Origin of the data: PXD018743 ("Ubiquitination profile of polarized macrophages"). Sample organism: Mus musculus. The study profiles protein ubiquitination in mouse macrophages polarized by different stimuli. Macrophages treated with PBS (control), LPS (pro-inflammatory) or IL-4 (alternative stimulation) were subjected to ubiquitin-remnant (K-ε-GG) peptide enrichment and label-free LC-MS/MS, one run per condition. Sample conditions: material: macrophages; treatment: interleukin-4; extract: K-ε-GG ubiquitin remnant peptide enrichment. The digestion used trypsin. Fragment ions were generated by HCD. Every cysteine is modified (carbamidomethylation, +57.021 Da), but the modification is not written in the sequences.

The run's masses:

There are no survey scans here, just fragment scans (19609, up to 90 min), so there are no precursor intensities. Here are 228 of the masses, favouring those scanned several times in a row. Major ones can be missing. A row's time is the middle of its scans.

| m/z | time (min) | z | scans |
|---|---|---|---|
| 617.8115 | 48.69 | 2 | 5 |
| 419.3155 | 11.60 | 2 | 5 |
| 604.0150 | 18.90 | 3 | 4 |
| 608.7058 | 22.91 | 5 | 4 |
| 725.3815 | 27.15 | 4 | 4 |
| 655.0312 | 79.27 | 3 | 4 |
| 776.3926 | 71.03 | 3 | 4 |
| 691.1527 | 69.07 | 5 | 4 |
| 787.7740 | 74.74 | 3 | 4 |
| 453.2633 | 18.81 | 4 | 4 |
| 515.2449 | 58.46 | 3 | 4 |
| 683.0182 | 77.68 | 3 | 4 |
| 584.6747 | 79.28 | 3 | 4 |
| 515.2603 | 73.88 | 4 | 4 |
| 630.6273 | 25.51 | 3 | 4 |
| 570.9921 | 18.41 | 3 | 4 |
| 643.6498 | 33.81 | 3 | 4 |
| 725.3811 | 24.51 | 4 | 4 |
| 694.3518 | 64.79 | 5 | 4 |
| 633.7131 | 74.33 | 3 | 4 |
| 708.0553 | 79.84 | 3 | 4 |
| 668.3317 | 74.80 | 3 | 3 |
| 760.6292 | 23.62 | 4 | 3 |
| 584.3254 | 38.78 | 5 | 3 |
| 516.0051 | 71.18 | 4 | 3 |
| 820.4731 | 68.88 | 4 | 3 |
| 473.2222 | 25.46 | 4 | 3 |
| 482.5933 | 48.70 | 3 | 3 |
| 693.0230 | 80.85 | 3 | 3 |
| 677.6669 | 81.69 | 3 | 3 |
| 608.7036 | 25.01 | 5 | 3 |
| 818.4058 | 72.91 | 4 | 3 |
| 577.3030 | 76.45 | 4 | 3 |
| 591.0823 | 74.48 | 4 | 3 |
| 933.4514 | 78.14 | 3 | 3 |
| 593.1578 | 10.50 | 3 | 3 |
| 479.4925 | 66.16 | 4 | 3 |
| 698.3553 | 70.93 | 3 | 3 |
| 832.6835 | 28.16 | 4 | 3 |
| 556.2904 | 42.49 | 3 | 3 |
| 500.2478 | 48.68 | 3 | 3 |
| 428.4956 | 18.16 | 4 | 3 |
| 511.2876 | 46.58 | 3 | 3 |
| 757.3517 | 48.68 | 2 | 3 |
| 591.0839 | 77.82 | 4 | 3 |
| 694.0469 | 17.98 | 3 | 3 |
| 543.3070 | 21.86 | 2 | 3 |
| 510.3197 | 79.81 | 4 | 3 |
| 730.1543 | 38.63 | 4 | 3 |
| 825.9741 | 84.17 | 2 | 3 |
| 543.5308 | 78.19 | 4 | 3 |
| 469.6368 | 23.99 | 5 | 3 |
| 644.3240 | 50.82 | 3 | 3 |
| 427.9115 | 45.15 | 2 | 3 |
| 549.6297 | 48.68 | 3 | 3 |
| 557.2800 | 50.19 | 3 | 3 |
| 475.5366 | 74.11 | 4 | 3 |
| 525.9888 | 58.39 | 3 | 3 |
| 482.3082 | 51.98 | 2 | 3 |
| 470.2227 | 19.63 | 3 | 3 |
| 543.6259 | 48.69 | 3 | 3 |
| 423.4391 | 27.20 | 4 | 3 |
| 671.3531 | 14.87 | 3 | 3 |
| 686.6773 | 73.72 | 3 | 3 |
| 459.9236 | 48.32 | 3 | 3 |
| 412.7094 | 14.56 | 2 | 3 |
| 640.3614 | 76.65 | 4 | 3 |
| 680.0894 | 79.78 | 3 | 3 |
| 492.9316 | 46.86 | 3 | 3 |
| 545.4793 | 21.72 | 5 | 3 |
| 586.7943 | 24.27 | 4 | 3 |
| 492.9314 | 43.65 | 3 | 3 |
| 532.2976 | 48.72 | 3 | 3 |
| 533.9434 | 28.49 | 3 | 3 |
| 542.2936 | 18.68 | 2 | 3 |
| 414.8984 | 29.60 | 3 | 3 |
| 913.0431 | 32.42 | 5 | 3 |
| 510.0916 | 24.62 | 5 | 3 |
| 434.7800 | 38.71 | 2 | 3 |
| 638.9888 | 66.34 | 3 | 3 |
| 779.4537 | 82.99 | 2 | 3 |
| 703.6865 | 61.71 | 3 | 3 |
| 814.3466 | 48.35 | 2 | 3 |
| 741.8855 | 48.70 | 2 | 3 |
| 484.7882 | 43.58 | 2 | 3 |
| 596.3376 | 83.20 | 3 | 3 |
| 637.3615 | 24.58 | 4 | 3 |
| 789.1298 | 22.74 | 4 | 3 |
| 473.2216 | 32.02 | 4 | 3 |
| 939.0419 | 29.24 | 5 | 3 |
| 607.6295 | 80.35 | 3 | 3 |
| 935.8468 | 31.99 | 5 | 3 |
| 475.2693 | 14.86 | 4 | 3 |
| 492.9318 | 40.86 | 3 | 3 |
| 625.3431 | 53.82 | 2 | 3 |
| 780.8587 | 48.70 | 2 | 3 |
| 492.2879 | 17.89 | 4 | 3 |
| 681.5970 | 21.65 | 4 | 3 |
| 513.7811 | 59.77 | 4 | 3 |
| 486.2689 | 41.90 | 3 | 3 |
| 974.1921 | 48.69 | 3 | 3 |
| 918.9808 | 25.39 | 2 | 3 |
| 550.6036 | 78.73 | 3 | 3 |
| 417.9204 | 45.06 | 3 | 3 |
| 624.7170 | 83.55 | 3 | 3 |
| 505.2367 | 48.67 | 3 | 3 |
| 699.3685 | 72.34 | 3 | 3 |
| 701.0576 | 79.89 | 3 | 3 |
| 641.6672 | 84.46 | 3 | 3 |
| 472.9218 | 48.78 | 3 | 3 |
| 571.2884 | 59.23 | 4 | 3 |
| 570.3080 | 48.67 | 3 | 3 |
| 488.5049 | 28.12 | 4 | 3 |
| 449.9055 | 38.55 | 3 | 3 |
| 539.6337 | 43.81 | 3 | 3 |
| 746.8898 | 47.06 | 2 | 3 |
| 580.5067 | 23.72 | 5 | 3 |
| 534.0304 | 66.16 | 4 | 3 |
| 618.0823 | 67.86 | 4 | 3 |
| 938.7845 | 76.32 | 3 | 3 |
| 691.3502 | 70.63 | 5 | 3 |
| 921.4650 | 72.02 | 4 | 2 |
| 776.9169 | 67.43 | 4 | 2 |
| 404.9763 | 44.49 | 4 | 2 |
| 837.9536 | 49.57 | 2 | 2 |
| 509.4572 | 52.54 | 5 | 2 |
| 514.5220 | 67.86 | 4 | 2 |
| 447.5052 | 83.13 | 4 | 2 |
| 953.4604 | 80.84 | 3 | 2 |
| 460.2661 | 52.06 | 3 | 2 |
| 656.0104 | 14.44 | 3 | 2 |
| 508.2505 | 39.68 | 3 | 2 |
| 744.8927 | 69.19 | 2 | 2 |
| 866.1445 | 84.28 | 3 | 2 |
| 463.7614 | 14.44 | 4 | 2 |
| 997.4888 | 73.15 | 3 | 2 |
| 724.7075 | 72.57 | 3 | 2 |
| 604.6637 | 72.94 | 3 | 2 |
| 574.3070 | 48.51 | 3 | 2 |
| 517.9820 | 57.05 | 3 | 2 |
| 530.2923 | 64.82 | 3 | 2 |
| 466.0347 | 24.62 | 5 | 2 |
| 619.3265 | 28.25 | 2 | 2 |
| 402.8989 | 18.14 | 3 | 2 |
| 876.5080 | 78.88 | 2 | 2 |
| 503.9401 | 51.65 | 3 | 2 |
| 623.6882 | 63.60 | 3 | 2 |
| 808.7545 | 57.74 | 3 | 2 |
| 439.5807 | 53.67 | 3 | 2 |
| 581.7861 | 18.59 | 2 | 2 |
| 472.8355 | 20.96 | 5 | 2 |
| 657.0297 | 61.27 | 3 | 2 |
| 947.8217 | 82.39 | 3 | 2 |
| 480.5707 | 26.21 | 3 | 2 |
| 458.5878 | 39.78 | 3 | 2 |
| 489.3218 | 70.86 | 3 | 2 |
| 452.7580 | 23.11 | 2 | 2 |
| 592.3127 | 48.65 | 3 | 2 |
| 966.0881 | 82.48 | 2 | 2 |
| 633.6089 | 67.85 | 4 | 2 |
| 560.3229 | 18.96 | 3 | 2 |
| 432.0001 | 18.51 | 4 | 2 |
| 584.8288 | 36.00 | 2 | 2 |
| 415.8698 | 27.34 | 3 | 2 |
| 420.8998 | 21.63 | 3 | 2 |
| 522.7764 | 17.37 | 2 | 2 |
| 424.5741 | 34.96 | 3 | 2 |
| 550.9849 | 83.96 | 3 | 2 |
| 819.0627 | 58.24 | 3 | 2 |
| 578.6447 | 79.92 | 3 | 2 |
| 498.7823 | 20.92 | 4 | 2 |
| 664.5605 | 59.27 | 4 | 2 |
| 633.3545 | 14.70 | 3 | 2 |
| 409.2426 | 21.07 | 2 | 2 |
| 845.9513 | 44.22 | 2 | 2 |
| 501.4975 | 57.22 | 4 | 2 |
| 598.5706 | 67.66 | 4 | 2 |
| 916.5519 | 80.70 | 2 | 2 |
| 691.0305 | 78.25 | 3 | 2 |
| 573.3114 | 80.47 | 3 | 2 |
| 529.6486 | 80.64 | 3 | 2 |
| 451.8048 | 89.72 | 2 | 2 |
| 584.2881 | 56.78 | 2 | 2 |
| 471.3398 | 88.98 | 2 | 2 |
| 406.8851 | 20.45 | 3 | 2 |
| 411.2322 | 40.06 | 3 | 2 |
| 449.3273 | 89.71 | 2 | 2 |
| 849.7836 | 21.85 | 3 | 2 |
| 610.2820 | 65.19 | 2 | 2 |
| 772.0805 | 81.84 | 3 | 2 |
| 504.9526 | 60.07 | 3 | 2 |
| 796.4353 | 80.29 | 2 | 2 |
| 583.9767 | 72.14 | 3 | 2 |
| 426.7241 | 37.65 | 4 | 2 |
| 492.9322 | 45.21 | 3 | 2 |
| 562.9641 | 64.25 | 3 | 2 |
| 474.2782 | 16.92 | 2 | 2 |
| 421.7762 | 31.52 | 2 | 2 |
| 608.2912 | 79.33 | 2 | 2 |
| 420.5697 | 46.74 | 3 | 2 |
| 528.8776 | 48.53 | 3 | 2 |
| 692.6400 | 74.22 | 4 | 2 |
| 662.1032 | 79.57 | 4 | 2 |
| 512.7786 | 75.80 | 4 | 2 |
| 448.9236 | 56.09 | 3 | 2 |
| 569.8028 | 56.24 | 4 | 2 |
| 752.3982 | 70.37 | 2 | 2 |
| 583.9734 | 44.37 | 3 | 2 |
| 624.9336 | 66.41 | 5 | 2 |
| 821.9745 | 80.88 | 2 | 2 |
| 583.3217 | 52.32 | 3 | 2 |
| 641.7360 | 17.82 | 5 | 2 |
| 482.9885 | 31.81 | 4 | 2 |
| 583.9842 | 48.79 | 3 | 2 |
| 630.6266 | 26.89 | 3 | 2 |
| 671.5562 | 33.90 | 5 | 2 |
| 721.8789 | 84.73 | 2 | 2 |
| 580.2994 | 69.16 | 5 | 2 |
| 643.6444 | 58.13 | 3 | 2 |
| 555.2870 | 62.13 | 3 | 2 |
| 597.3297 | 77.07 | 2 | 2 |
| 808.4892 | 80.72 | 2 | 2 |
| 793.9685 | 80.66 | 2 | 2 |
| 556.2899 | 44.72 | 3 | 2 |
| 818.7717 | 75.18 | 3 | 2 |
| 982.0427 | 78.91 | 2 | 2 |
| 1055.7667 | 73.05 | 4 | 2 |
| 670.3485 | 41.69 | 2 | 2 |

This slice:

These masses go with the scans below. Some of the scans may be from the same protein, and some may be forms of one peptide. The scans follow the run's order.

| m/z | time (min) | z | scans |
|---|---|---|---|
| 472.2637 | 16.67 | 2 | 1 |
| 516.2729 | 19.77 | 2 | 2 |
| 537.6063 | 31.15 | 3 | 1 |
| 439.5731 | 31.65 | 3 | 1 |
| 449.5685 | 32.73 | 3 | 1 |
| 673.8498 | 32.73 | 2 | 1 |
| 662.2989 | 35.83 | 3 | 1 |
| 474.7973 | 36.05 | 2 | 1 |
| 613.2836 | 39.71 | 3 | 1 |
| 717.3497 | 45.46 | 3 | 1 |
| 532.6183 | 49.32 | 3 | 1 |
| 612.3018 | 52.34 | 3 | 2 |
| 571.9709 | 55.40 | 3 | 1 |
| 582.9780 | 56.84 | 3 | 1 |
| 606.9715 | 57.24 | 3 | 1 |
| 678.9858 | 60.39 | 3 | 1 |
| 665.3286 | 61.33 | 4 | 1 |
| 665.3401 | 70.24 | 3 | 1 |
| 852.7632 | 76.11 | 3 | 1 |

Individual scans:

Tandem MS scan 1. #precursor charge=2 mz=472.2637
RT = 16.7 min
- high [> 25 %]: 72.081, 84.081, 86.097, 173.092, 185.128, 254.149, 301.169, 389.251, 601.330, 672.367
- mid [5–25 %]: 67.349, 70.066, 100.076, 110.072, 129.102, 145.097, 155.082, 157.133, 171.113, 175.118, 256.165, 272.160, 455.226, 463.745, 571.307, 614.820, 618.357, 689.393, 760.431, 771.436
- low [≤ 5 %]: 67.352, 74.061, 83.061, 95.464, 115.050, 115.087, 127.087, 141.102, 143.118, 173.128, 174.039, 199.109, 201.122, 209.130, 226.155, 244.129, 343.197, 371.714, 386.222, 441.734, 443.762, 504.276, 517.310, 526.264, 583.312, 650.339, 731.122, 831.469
ID: ATVAPDK[+114.0429]K
Confidence: 0.90
Other contenders: ATVAPDKK[+114.0429] 0.05
Positional isomers that this scan does not fully resolve.
Protein: Bifunctional glutamate/proline--tRNA ligase (Eprs1, Q8CGC7)
Peak annotations (best match): {"389.251": "y2", "504.276": "y3", "601.330": "y4", "301.169": "y4^2+", "672.367": "y5", "771.436": "y6", "386.222": "y6^2+", "173.092": "b2", "272.160": "b3", "343.197": "b4", "129.102": "y1-H2O", "155.082": "b2-H2O", "254.149": "b3-H2O", "145.097": "a2", "143.118": "internal-VA-CO", "171.113": "internal-VA", "173.128": "internal-TV-CO", "201.122": "internal-TV", "455.226": "internal-PDK[+114.0429]", "526.264": "internal-APDK[+114.0429]", "70.066": "Imm-P", "72.081": "Imm-V", "74.061": "Imm-T", "84.081": "Imm-K-NH3"}

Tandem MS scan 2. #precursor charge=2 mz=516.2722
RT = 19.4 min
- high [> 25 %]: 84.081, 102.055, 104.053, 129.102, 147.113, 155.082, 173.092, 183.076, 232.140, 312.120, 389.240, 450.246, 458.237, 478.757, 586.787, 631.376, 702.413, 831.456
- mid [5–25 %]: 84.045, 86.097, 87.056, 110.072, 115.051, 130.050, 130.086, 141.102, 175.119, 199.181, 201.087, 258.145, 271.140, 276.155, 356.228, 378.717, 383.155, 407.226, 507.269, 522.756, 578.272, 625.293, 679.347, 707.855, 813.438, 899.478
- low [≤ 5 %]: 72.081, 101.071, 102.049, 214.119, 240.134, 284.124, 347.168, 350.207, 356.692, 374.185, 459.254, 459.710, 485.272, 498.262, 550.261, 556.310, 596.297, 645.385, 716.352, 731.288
ID: EAEAK[+114.0429]LEK
Confidence: 0.99
Protein: Bifunctional glutamate/proline--tRNA ligase (Eprs1, Q8CGC7)
Peak annotations: {"147.113": "y1", "276.155": "y2", "389.240": "y3", "631.376": "y4", "702.413": "y5", "831.456": "y6", "201.087": "b2", "129.102": "y1-H2O", "130.086": "y1-NH3", "258.145": "y2-H2O", "813.438": "y6-H2O", "407.226": "y6-H2O^2+", "183.076": "b2-H2O", "312.120": "b3-H2O", "383.155": "b4-H2O", "625.293": "b5-H2O", "102.055": "a1", "173.092": "a2", "507.269": "precursor-H2O^2+", "356.228": "internal-K[+114.0429]L", "485.272": "internal-K[+114.0429]LE", "556.310": "internal-EAK[+114.0429]L", "84.045": "Imm-E-H2O", "84.081": "Imm-K-NH3", "86.097": "Imm-L/I"}

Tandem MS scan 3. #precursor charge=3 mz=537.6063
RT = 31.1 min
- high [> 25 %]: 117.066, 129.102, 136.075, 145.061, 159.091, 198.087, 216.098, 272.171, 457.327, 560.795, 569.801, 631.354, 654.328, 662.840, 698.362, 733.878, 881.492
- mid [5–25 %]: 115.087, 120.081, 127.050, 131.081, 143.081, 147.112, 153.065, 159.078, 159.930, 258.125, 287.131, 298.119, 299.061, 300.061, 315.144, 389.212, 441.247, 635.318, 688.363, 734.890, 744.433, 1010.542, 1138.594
ID: GSAAWQEHLK[+114.0429]QNK
Confidence: 0.99
Protein: Bifunctional glutamate/proline--tRNA ligase (Eprs1, Q8CGC7)
Peak annotations: {"147.112": "y1", "131.081": "y2^2+", "389.212": "y3", "631.354": "y4", "744.433": "y5", "881.492": "y6", "441.247": "y6^2+", "1010.542": "y7", "1138.594": "y8", "569.801": "y8^2+", "662.840": "y9^2+", "698.362": "y10^2+", "733.878": "y11^2+", "145.061": "b2", "216.098": "b3", "287.131": "b4", "129.102": "y1-H2O", "560.795": "y8-H2O^2+", "654.328": "y9-NH3^2+", "127.050": "b2-H2O", "198.087": "b3-H2O", "117.066": "a2", "115.087": "internal-AA-CO", "143.081": "internal-AA", "159.078": "internal-SA", "258.125": "internal-AW", "315.144": "internal-WQ", "159.091": "Imm-W"}

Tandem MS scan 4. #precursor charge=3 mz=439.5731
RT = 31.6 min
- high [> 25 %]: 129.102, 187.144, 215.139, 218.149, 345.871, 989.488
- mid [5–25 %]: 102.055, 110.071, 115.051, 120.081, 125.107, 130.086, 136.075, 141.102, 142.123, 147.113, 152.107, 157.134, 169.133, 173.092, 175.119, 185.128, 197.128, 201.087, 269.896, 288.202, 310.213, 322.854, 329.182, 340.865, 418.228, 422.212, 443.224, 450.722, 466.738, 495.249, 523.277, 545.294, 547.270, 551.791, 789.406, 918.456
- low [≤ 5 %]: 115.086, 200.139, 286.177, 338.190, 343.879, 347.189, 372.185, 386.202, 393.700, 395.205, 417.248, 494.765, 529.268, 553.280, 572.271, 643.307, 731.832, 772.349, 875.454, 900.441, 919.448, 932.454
ID: LTIAEK[+114.0429]EAEAK
Confidence: 0.99
Protein: Bifunctional glutamate/proline--tRNA ligase (Eprs1, Q8CGC7)
Peak annotations: {"147.113": "y1", "218.149": "y2", "347.189": "y3", "418.228": "y4", "547.270": "y5", "789.406": "y6", "395.205": "y6^2+", "918.456": "y7", "989.488": "y8", "495.249": "y8^2+", "551.791": "y9^2+", "215.139": "b2", "129.102": "y1-H2O", "130.086": "y1-NH3", "200.139": "y2-H2O", "329.182": "y3-H2O", "529.268": "y5-H2O", "386.202": "y6-H2O^2+", "900.441": "y7-H2O", "450.722": "y7-H2O^2+", "197.128": "b2-H2O", "310.213": "b3-H2O", "187.144": "a2", "157.134": "internal-IA-CO", "173.092": "internal-AE-CO", "185.128": "internal-IA", "201.087": "internal-AE", "286.177": "internal-TIA", "372.185": "internal-EK[+114.0429]", "443.224": "internal-AEK[+114.0429]", "572.271": "internal-AEK[+114.0429]E", "102.055": "Imm-E"}

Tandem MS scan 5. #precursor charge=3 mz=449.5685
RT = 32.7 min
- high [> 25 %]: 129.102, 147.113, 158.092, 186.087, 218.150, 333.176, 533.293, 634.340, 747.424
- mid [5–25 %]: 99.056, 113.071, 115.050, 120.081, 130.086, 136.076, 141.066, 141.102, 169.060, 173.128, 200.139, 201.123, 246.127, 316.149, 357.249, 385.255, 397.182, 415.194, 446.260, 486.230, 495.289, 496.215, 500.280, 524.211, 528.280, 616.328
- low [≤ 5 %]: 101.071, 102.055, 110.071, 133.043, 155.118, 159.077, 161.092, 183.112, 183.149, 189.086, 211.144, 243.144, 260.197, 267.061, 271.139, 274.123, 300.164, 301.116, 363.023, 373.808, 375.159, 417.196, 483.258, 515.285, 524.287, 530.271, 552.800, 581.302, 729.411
ID: NADGK[+114.0429]ITSLDAK
Confidence: 0.99
Protein: Bifunctional glutamate/proline--tRNA ligase (Eprs1, Q8CGC7)
Peak annotations: {"147.113": "y1", "218.150": "y2", "333.176": "y3", "446.260": "y4", "533.293": "y5", "634.340": "y6", "747.424": "y7", "495.289": "y8^2+", "186.087": "b2", "301.116": "b3", "129.102": "y1-H2O", "130.086": "y1-NH3", "200.139": "y2-H2O", "201.123": "y2-NH3", "316.149": "y3-NH3", "515.285": "y5-H2O", "616.328": "y6-H2O", "729.411": "y7-H2O", "169.060": "b2-NH3", "158.092": "a2", "161.092": "internal-TS-CO", "189.086": "internal-TS", "300.164": "internal-GK[+114.0429]", "415.194": "internal-DGK[+114.0429]", "417.196": "internal-TSLD", "486.230": "internal-ADGK[+114.0429]", "528.280": "internal-DGK[+114.0429]I"}

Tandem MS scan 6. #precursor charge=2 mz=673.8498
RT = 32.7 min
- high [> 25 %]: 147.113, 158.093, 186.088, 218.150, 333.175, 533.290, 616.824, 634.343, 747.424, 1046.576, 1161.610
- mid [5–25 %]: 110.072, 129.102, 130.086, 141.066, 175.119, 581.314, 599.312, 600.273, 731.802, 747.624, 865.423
The same neutral mass as scan 5, in a different charge state and at about the same time. Recurring here: that scan's b2, y1, y2, y3, y5, y6 and y7.
ID: NADGK[+114.0429]ITSLDAK
Confidence: 0.99
Protein: Bifunctional glutamate/proline--tRNA ligase (Eprs1, Q8CGC7)
Peak annotations: {"147.113": "y1", "218.150": "y2", "333.175": "y3", "533.290": "y5", "634.343": "y6", "747.424": "y7", "1046.576": "y9", "1161.610": "y10", "581.314": "y10^2+", "616.824": "y11^2+", "186.088": "b2", "600.273": "b5", "129.102": "y1-H2O", "130.086": "y1-NH3", "158.093": "a2"}

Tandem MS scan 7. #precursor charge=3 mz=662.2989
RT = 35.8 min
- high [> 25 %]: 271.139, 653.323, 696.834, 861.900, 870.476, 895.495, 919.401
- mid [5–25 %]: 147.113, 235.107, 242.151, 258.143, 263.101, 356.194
ID: FDDTNPEK[+114.0429]EKEDFEK
Confidence: 0.45
Other contenders: FDDTNPEKEK[+114.0429]EDFEK 0.45
Positional isomers that this scan does not fully resolve.
Protein: Bifunctional glutamate/proline--tRNA ligase (Eprs1, Q8CGC7)
Peak annotations (best match): {"147.113": "y1", "696.834": "y10^2+", "861.900": "y13^2+", "919.401": "y14^2+", "263.101": "b2", "258.143": "y2-H2O", "235.107": "a2"}

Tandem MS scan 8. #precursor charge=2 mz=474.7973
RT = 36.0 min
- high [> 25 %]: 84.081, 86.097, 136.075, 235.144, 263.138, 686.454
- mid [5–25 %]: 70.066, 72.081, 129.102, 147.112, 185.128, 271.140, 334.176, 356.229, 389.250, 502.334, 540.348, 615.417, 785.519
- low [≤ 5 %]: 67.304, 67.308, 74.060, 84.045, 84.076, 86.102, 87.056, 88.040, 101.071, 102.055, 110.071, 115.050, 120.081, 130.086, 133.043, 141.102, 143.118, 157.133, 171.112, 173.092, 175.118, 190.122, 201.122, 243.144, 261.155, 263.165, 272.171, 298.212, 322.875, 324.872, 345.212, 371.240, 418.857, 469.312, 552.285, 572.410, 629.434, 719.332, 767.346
ID: YVALLK[+114.0429]K
Confidence: 0.99
Protein: Bifunctional glutamate/proline--tRNA ligase (Eprs1, Q8CGC7)
Peak annotations: {"147.112": "y1", "389.250": "y2", "502.334": "y3", "615.417": "y4", "686.454": "y5", "785.519": "y6", "263.138": "b2", "334.176": "b3", "129.102": "y1-H2O", "130.086": "y1-NH3", "371.240": "y2-H2O", "235.144": "a2", "143.118": "internal-VA-CO", "157.133": "internal-AL-CO", "171.112": "internal-VA", "185.128": "internal-AL", "298.212": "internal-ALL", "356.229": "internal-LK[+114.0429]", "469.312": "internal-LLK[+114.0429]", "540.348": "internal-ALLK[+114.0429]", "72.081": "Imm-V", "84.081": "Imm-K-NH3", "86.097": "Imm-L/I", "136.075": "Imm-Y"}

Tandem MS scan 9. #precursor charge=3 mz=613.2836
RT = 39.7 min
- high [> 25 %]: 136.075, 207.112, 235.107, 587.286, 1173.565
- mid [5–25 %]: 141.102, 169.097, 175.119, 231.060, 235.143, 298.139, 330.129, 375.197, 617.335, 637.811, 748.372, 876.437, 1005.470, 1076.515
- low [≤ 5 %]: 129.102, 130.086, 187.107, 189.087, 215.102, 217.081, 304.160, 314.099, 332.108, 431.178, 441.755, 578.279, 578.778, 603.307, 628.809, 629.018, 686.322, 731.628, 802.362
ID: AYVDDTPAEQMK[+114.0429]AER
Confidence: 0.99
Protein: Bifunctional glutamate/proline--tRNA ligase (Eprs1, Q8CGC7)
Peak annotations: {"175.119": "y1", "304.160": "y2", "375.197": "y3", "617.335": "y4", "748.372": "y5", "876.437": "y6", "1005.470": "y7", "1076.515": "y8", "1173.565": "y9", "587.286": "y9^2+", "637.811": "y10^2+", "802.362": "y13^2+", "235.107": "b2", "578.279": "y9-H2O^2+", "578.778": "y9-NH3^2+", "628.809": "y10-H2O^2+", "686.322": "y11-H2O^2+", "207.112": "a2", "141.102": "internal-PA-CO", "169.097": "internal-PA", "187.107": "internal-VD-CO", "189.087": "internal-DT-CO", "215.102": "internal-VD", "217.081": "internal-DT", "231.060": "internal-DD", "298.139": "internal-PAE", "314.099": "internal-DDT-H2O", "330.129": "internal-VDD", "332.108": "internal-DDT", "431.178": "internal-VDDT", "136.075": "Imm-Y"}

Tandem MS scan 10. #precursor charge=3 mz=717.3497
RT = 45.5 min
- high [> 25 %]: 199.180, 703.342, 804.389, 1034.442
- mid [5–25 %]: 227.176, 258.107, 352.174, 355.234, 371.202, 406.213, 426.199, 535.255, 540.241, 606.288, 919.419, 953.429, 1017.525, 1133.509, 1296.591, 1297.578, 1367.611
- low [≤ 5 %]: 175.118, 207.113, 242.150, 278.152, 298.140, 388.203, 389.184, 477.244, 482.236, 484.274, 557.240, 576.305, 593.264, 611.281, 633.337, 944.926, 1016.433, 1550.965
ID: LIQEGK[+114.0429]AYVDDTPAEQMK
Confidence: 0.99
Protein: Bifunctional glutamate/proline--tRNA ligase (Eprs1, Q8CGC7)
Peak annotations: {"278.152": "y2", "406.213": "y3", "535.255": "y4", "606.288": "y5", "703.342": "y6", "352.174": "y6^2+", "804.389": "y7", "919.419": "y8", "1034.442": "y9", "1133.509": "y10", "1367.611": "y12", "227.176": "b2", "355.234": "b3", "484.274": "b4", "1017.525": "b8", "388.203": "y3-H2O", "389.184": "y3-NH3", "1016.433": "y9-H2O", "953.429": "y16-H2O^2+", "199.180": "a2", "242.150": "internal-IQ", "258.107": "internal-QE", "298.140": "internal-PAE", "371.202": "internal-GK[+114.0429]A", "426.199": "internal-PAEQ", "477.244": "internal-K[+114.0429]AY", "557.240": "internal-PAEQM"}

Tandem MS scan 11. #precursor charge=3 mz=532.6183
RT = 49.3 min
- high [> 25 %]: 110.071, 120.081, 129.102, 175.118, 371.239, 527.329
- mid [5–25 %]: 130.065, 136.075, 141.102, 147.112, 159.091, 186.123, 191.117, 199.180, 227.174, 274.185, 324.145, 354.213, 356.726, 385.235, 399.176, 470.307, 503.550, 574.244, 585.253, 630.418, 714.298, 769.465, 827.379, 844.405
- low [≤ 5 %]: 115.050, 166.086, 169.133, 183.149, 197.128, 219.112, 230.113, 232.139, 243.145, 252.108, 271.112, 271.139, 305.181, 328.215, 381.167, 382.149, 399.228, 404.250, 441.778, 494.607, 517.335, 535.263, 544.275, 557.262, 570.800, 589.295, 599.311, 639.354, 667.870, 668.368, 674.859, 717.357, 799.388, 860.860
ID: FNHWELK[+114.0429]GVPVR
Confidence: 0.99
Protein: Bifunctional glutamate/proline--tRNA ligase (Eprs1, Q8CGC7)
Peak annotations: {"175.118": "y1", "274.185": "y2", "371.239": "y3", "186.123": "y3^2+", "470.307": "y4", "527.329": "y5", "769.465": "y6", "385.235": "y6^2+", "441.778": "y7^2+", "667.870": "y10^2+", "399.176": "b3", "585.253": "b4", "714.298": "b5", "827.379": "b6", "535.263": "b7^2+", "354.213": "y3-NH3", "381.167": "b3-H2O", "382.149": "b3-NH3", "557.262": "a4", "799.388": "a6", "169.133": "internal-VP-CO", "197.128": "internal-VP", "252.108": "internal-NH", "324.145": "internal-HW", "110.071": "Imm-H", "120.081": "Imm-F", "159.091": "Imm-W", "668.368": "y10^2+ isotope"}

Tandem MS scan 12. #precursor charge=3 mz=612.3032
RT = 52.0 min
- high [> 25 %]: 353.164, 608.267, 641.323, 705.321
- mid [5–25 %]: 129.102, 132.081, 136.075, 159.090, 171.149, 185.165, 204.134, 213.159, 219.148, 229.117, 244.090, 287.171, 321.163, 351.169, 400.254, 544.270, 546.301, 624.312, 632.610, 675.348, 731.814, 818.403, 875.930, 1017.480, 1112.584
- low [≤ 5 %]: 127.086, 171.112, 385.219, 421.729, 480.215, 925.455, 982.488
ID: QDVGK[+114.0429]FVELPGAEM[+15.9949]GK
Confidence: 0.90
Protein: Bifunctional glutamate/proline--tRNA ligase (Eprs1, Q8CGC7)
Peak annotations: {"204.134": "y2", "351.169": "y3", "480.215": "y4", "608.267": "y6", "705.321": "y7", "353.164": "y7^2+", "818.403": "y8", "244.090": "b2", "129.102": "y1-H2O", "287.171": "y3-CH4SO", "544.270": "y6-CH4SO", "641.323": "y7-CH4SO", "321.163": "y7-CH4SO^2+", "624.312": "b5-H2O", "1112.584": "b9-H2O", "229.117": "internal-VE", "546.301": "internal-VGK[+114.0429]F"}

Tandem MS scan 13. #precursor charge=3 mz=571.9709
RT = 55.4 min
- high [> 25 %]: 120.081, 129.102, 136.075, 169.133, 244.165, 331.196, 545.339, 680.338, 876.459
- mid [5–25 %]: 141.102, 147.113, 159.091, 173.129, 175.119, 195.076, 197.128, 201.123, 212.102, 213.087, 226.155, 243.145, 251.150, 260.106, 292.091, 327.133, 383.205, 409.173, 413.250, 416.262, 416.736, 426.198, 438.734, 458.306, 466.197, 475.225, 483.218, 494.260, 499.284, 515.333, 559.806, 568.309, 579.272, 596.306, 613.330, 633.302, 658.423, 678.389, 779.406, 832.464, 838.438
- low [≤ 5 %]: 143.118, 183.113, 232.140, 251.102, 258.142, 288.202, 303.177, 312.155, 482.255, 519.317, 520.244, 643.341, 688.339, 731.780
ID: NPDVGLK[+114.0429]PVWYSPK
Confidence: 0.99
Protein: Bifunctional glutamate/proline--tRNA ligase (Eprs1, Q8CGC7)
Peak annotations: {"147.113": "y1", "244.165": "y2", "331.196": "y3", "494.260": "y4", "680.338": "y5", "779.406": "y6", "876.459": "y7", "438.734": "y7^2+", "559.806": "y8^2+", "212.102": "b2", "327.133": "b3", "426.198": "b4", "483.218": "b5", "596.306": "b6", "838.438": "b7", "129.102": "y1-H2O", "226.155": "y2-H2O", "195.076": "b2-NH3", "409.173": "b4-NH3", "466.197": "b5-NH3", "579.272": "b6-NH3", "568.309": "a6", "169.133": "internal-PV-CO", "197.128": "internal-PV", "213.087": "internal-PD", "251.102": "internal-YS", "312.155": "internal-PDV", "383.205": "internal-PVW", "413.250": "internal-GLK[+114.0429]", "633.302": "internal-PVWYS", "136.075": "Imm-Y", "159.091": "Imm-W"}

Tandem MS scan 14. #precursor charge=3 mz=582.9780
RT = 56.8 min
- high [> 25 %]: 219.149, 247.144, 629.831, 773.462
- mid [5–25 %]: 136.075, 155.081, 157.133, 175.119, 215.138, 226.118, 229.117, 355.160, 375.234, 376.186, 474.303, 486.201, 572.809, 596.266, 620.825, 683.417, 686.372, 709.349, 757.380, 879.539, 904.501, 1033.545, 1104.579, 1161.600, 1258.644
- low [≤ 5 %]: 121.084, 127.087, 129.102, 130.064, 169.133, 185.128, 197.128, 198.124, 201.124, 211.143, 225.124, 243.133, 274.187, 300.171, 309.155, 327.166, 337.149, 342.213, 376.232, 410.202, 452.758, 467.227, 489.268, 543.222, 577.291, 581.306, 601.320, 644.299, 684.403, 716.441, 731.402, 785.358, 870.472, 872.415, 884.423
ID: FVELPGAEMGK[+114.0429]VTVR
Confidence: 0.99
Protein: Bifunctional glutamate/proline--tRNA ligase (Eprs1, Q8CGC7)
Peak annotations: {"175.119": "y1", "274.187": "y2", "375.234": "y3", "474.303": "y4", "716.441": "y5", "773.462": "y6", "904.501": "y7", "452.758": "y7^2+", "1033.545": "y8", "1104.579": "y9", "1161.600": "y10", "581.306": "y10^2+", "1258.644": "y11", "629.831": "y11^2+", "686.372": "y12^2+", "247.144": "b2", "376.186": "b3", "489.268": "b4", "620.825": "y11-H2O^2+", "219.149": "a2", "127.087": "internal-PG-CO", "155.081": "internal-PG", "201.124": "internal-VT", "211.143": "internal-LP", "215.138": "internal-EL-CO", "225.124": "internal-EL-H2O", "226.118": "internal-PGA", "229.117": "internal-VE", "243.133": "internal-EL", "342.213": "internal-K[+114.0429]V", "355.160": "internal-PGAE", "486.201": "internal-PGAEM", "543.222": "internal-PGAEMG"}

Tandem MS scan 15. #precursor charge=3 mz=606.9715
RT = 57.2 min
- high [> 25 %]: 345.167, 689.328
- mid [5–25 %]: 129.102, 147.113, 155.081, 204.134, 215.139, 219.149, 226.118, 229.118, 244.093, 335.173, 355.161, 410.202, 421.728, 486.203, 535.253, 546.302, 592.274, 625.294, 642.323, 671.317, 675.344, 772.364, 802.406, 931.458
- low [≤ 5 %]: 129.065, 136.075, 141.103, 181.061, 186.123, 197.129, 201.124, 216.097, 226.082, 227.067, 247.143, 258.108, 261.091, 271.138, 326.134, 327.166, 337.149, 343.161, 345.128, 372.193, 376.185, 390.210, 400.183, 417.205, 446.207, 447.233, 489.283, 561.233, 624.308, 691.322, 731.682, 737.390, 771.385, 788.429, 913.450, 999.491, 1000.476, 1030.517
Compared with scan 12, this peptide measures about 16.00 Da lighter. Recurring here: scan 12's b2 and y2. Moved by the same mass, divided by the ion's charge: that scan's y3 to 335.173, y6 to 592.274, y7 to 689.328, y7^2+ to 345.167, y8 to 802.406.
ID: QDVGK[+114.0429]FVELPGAEMGK
Confidence: 0.99
Protein: Bifunctional glutamate/proline--tRNA ligase (Eprs1, Q8CGC7)
Peak annotations: {"147.113": "y1", "204.134": "y2", "335.173": "y3", "535.253": "y5", "592.274": "y6", "689.328": "y7", "345.167": "y7^2+", "802.406": "y8", "931.458": "y9", "1030.517": "y10", "244.093": "b2", "343.161": "b3", "400.183": "b4", "642.323": "b5", "129.102": "y1-H2O", "186.123": "y2-H2O", "446.207": "y4-H2O", "671.317": "y7-H2O", "913.450": "y9-H2O", "226.082": "b2-H2O", "227.067": "b2-NH3", "326.134": "b3-NH3", "624.308": "b5-H2O", "625.294": "b5-NH3", "771.385": "b6-H2O", "772.364": "b6-NH3", "999.491": "b8-H2O", "1000.476": "b8-NH3", "216.097": "a2", "129.065": "internal-GA", "155.081": "internal-PG", "201.124": "internal-VE-CO", "219.149": "internal-FV-CO", "226.118": "internal-PGA", "229.118": "internal-VE", "247.143": "internal-FV", "258.108": "internal-GAE", "261.091": "internal-EM", "355.161": "internal-PGAE", "376.185": "internal-FVE", "390.210": "internal-K[+114.0429]F", "447.233": "internal-GK[+114.0429]F", "486.203": "internal-PGAEM", "489.283": "internal-K[+114.0429]FV", "546.302": "internal-VGK[+114.0429]F"}

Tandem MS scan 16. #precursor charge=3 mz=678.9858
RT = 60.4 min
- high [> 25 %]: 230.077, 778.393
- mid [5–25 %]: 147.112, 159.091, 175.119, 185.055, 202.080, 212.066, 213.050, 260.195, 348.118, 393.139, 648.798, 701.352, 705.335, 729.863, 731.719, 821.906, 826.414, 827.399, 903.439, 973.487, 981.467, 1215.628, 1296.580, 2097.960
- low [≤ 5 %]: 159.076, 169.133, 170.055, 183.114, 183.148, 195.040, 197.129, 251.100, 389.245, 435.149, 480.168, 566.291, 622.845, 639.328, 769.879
ID: DNYSPGWK[+114.0429]FNHWELK
Confidence: 0.99
Protein: Bifunctional glutamate/proline--tRNA ligase (Eprs1, Q8CGC7)
Peak annotations: {"147.112": "y1", "260.195": "y2", "826.414": "y6", "973.487": "y7", "1215.628": "y8", "701.352": "y9^2+", "729.863": "y10^2+", "778.393": "y11^2+", "821.906": "y12^2+", "903.439": "y13^2+", "230.077": "b2", "393.139": "b3", "480.168": "b4", "769.879": "y11-NH3^2+", "212.066": "b2-H2O", "213.050": "b2-NH3", "202.080": "a2", "251.100": "internal-YS", "159.091": "Imm-W"}

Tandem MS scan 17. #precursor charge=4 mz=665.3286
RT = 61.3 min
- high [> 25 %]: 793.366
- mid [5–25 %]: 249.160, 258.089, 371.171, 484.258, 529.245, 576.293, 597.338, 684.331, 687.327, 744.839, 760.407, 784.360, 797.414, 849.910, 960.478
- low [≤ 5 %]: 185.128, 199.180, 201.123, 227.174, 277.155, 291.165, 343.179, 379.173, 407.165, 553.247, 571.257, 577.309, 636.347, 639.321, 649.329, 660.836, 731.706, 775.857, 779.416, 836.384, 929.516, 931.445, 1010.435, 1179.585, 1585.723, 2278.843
ID: EAPCILIYIPDGHTK[+114.0429]EMPTSGSK
Confidence: 0.99
Protein: Bifunctional glutamate/proline--tRNA ligase (Eprs1, Q8CGC7)
Peak annotations: {"291.165": "y3", "576.293": "y6", "836.384": "y8", "1179.585": "y10", "687.327": "y12^2+", "744.839": "y13^2+", "1585.723": "y14", "793.366": "y14^2+", "529.245": "y14^3+", "849.910": "y15^2+", "931.445": "y16^2+", "571.257": "b5", "684.331": "b6", "797.414": "b7", "960.478": "b8", "784.360": "y14-H2O^2+", "553.247": "b5-H2O", "779.416": "b7-H2O", "660.836": "precursor-H2O^4+", "199.180": "internal-IL-CO", "227.174": "internal-IL", "249.160": "internal-IY-CO", "258.089": "internal-PC", "277.155": "internal-IY", "371.171": "internal-PCI", "407.165": "internal-PDGH", "484.258": "internal-PCIL", "597.338": "internal-PCILI", "760.407": "internal-PCILIY"}

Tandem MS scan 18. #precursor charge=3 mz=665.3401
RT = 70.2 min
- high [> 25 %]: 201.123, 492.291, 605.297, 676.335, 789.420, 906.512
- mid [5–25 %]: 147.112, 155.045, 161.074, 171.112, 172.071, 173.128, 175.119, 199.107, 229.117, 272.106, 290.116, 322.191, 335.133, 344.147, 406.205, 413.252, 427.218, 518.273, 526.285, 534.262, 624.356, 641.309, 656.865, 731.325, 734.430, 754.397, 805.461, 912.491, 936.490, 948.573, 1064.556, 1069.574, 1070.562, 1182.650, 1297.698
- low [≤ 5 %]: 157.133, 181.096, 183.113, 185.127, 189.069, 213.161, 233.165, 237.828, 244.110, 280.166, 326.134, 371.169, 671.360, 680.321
ID: GMTVEGLK[+114.0429]QFIAAQGSSR
Confidence: 0.99
Protein: Bifunctional glutamate/proline--tRNA ligase (Eprs1, Q8CGC7)
Peak annotations: {"175.119": "y1", "406.205": "y4", "534.262": "y5", "605.297": "y6", "676.335": "y7", "789.420": "y8", "936.490": "y9", "1064.556": "y10", "189.069": "b2", "290.116": "b3", "272.106": "b3-H2O", "161.074": "a2", "157.133": "internal-IA-CO", "171.112": "internal-GL", "173.128": "internal-TV-CO", "183.113": "internal-TV-H2O", "185.127": "internal-IA", "201.123": "internal-TV", "229.117": "internal-VE", "413.252": "internal-GLK[+114.0429]", "518.273": "internal-K[+114.0429]QF"}

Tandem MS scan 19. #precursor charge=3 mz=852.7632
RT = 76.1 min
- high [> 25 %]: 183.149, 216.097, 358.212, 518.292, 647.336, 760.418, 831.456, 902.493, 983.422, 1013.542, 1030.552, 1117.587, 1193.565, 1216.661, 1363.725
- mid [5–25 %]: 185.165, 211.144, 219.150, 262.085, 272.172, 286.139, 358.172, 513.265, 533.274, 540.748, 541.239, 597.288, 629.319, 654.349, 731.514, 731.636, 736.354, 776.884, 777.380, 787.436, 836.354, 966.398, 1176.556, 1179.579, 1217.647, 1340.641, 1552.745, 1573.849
ID: LGVENCYFPIFVSQAALEK[+114.0429]EK
Confidence: 0.99
Protein: Bifunctional glutamate/proline--tRNA ligase (Eprs1, Q8CGC7)
Peak annotations: {"518.292": "y3", "647.336": "y4", "760.418": "y5", "831.456": "y6", "902.493": "y7", "1030.552": "y8", "1117.587": "y9", "1216.661": "y10", "1363.725": "y11", "1573.849": "y13", "787.436": "y13^2+", "513.265": "b5", "836.354": "b7", "983.422": "b8", "1193.565": "b10", "1340.641": "b11", "629.319": "y4-H2O", "966.398": "b8-NH3", "183.149": "internal-PI-CO", "211.144": "internal-PI", "216.097": "internal-SQ", "286.139": "internal-GVE", "358.172": "internal-SQAA", "358.212": "internal-FPI"}

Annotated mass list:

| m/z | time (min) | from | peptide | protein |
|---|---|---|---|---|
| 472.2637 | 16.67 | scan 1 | ATVAPDK[+114.0429]K (site uncertain) | Eprs1 |
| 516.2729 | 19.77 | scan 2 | EAEAK[+114.0429]LEK | Eprs1 |
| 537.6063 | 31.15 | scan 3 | GSAAWQEHLK[+114.0429]QNK | Eprs1 |
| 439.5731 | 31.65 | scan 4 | LTIAEK[+114.0429]EAEAK | Eprs1 |
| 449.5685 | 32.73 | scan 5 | NADGK[+114.0429]ITSLDAK | Eprs1 |
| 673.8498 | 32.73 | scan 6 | NADGK[+114.0429]ITSLDAK | Eprs1 |
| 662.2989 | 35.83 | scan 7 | FDDTNPEK[+114.0429]EKEDFEK (site uncertain) | Eprs1 |
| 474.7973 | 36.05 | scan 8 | YVALLK[+114.0429]K | Eprs1 |
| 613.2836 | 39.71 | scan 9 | AYVDDTPAEQMK[+114.0429]AER | Eprs1 |
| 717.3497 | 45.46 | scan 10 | LIQEGK[+114.0429]AYVDDTPAEQMK | Eprs1 |
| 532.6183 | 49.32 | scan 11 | FNHWELK[+114.0429]GVPVR | Eprs1 |
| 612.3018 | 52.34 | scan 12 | QDVGK[+114.0429]FVELPGAEM[+15.9949]GK | Eprs1 |
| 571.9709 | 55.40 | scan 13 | NPDVGLK[+114.0429]PVWYSPK | Eprs1 |
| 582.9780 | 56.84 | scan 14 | FVELPGAEMGK[+114.0429]VTVR | Eprs1 |
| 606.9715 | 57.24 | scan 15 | QDVGK[+114.0429]FVELPGAEMGK | Eprs1 |
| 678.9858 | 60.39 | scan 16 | DNYSPGWK[+114.0429]FNHWELK | Eprs1 |
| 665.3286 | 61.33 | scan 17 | EAPCILIYIPDGHTK[+114.0429]EMPTSGSK | Eprs1 |
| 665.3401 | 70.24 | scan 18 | GMTVEGLK[+114.0429]QFIAAQGSSR | Eprs1 |
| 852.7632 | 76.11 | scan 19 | LGVENCYFPIFVSQAALEK[+114.0429]EK | Eprs1 |

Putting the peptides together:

- Scans 1, 2, 3, 4, 5, 6, 7, 8, 9, 10, 11, 12, 13, 14, 15, 16, 17, 18 and 19: 17 peptides of Bifunctional glutamate/proline--tRNA ligase (Eprs1, Q8CGC7). These scans cover residues 130-142, 174-201, 236-250, 283-303, 465-482, 507-513, 536-549, 582-593, 694-716, 1071-1091, 1347-1366 and 1390-1403 of its 1512 residues.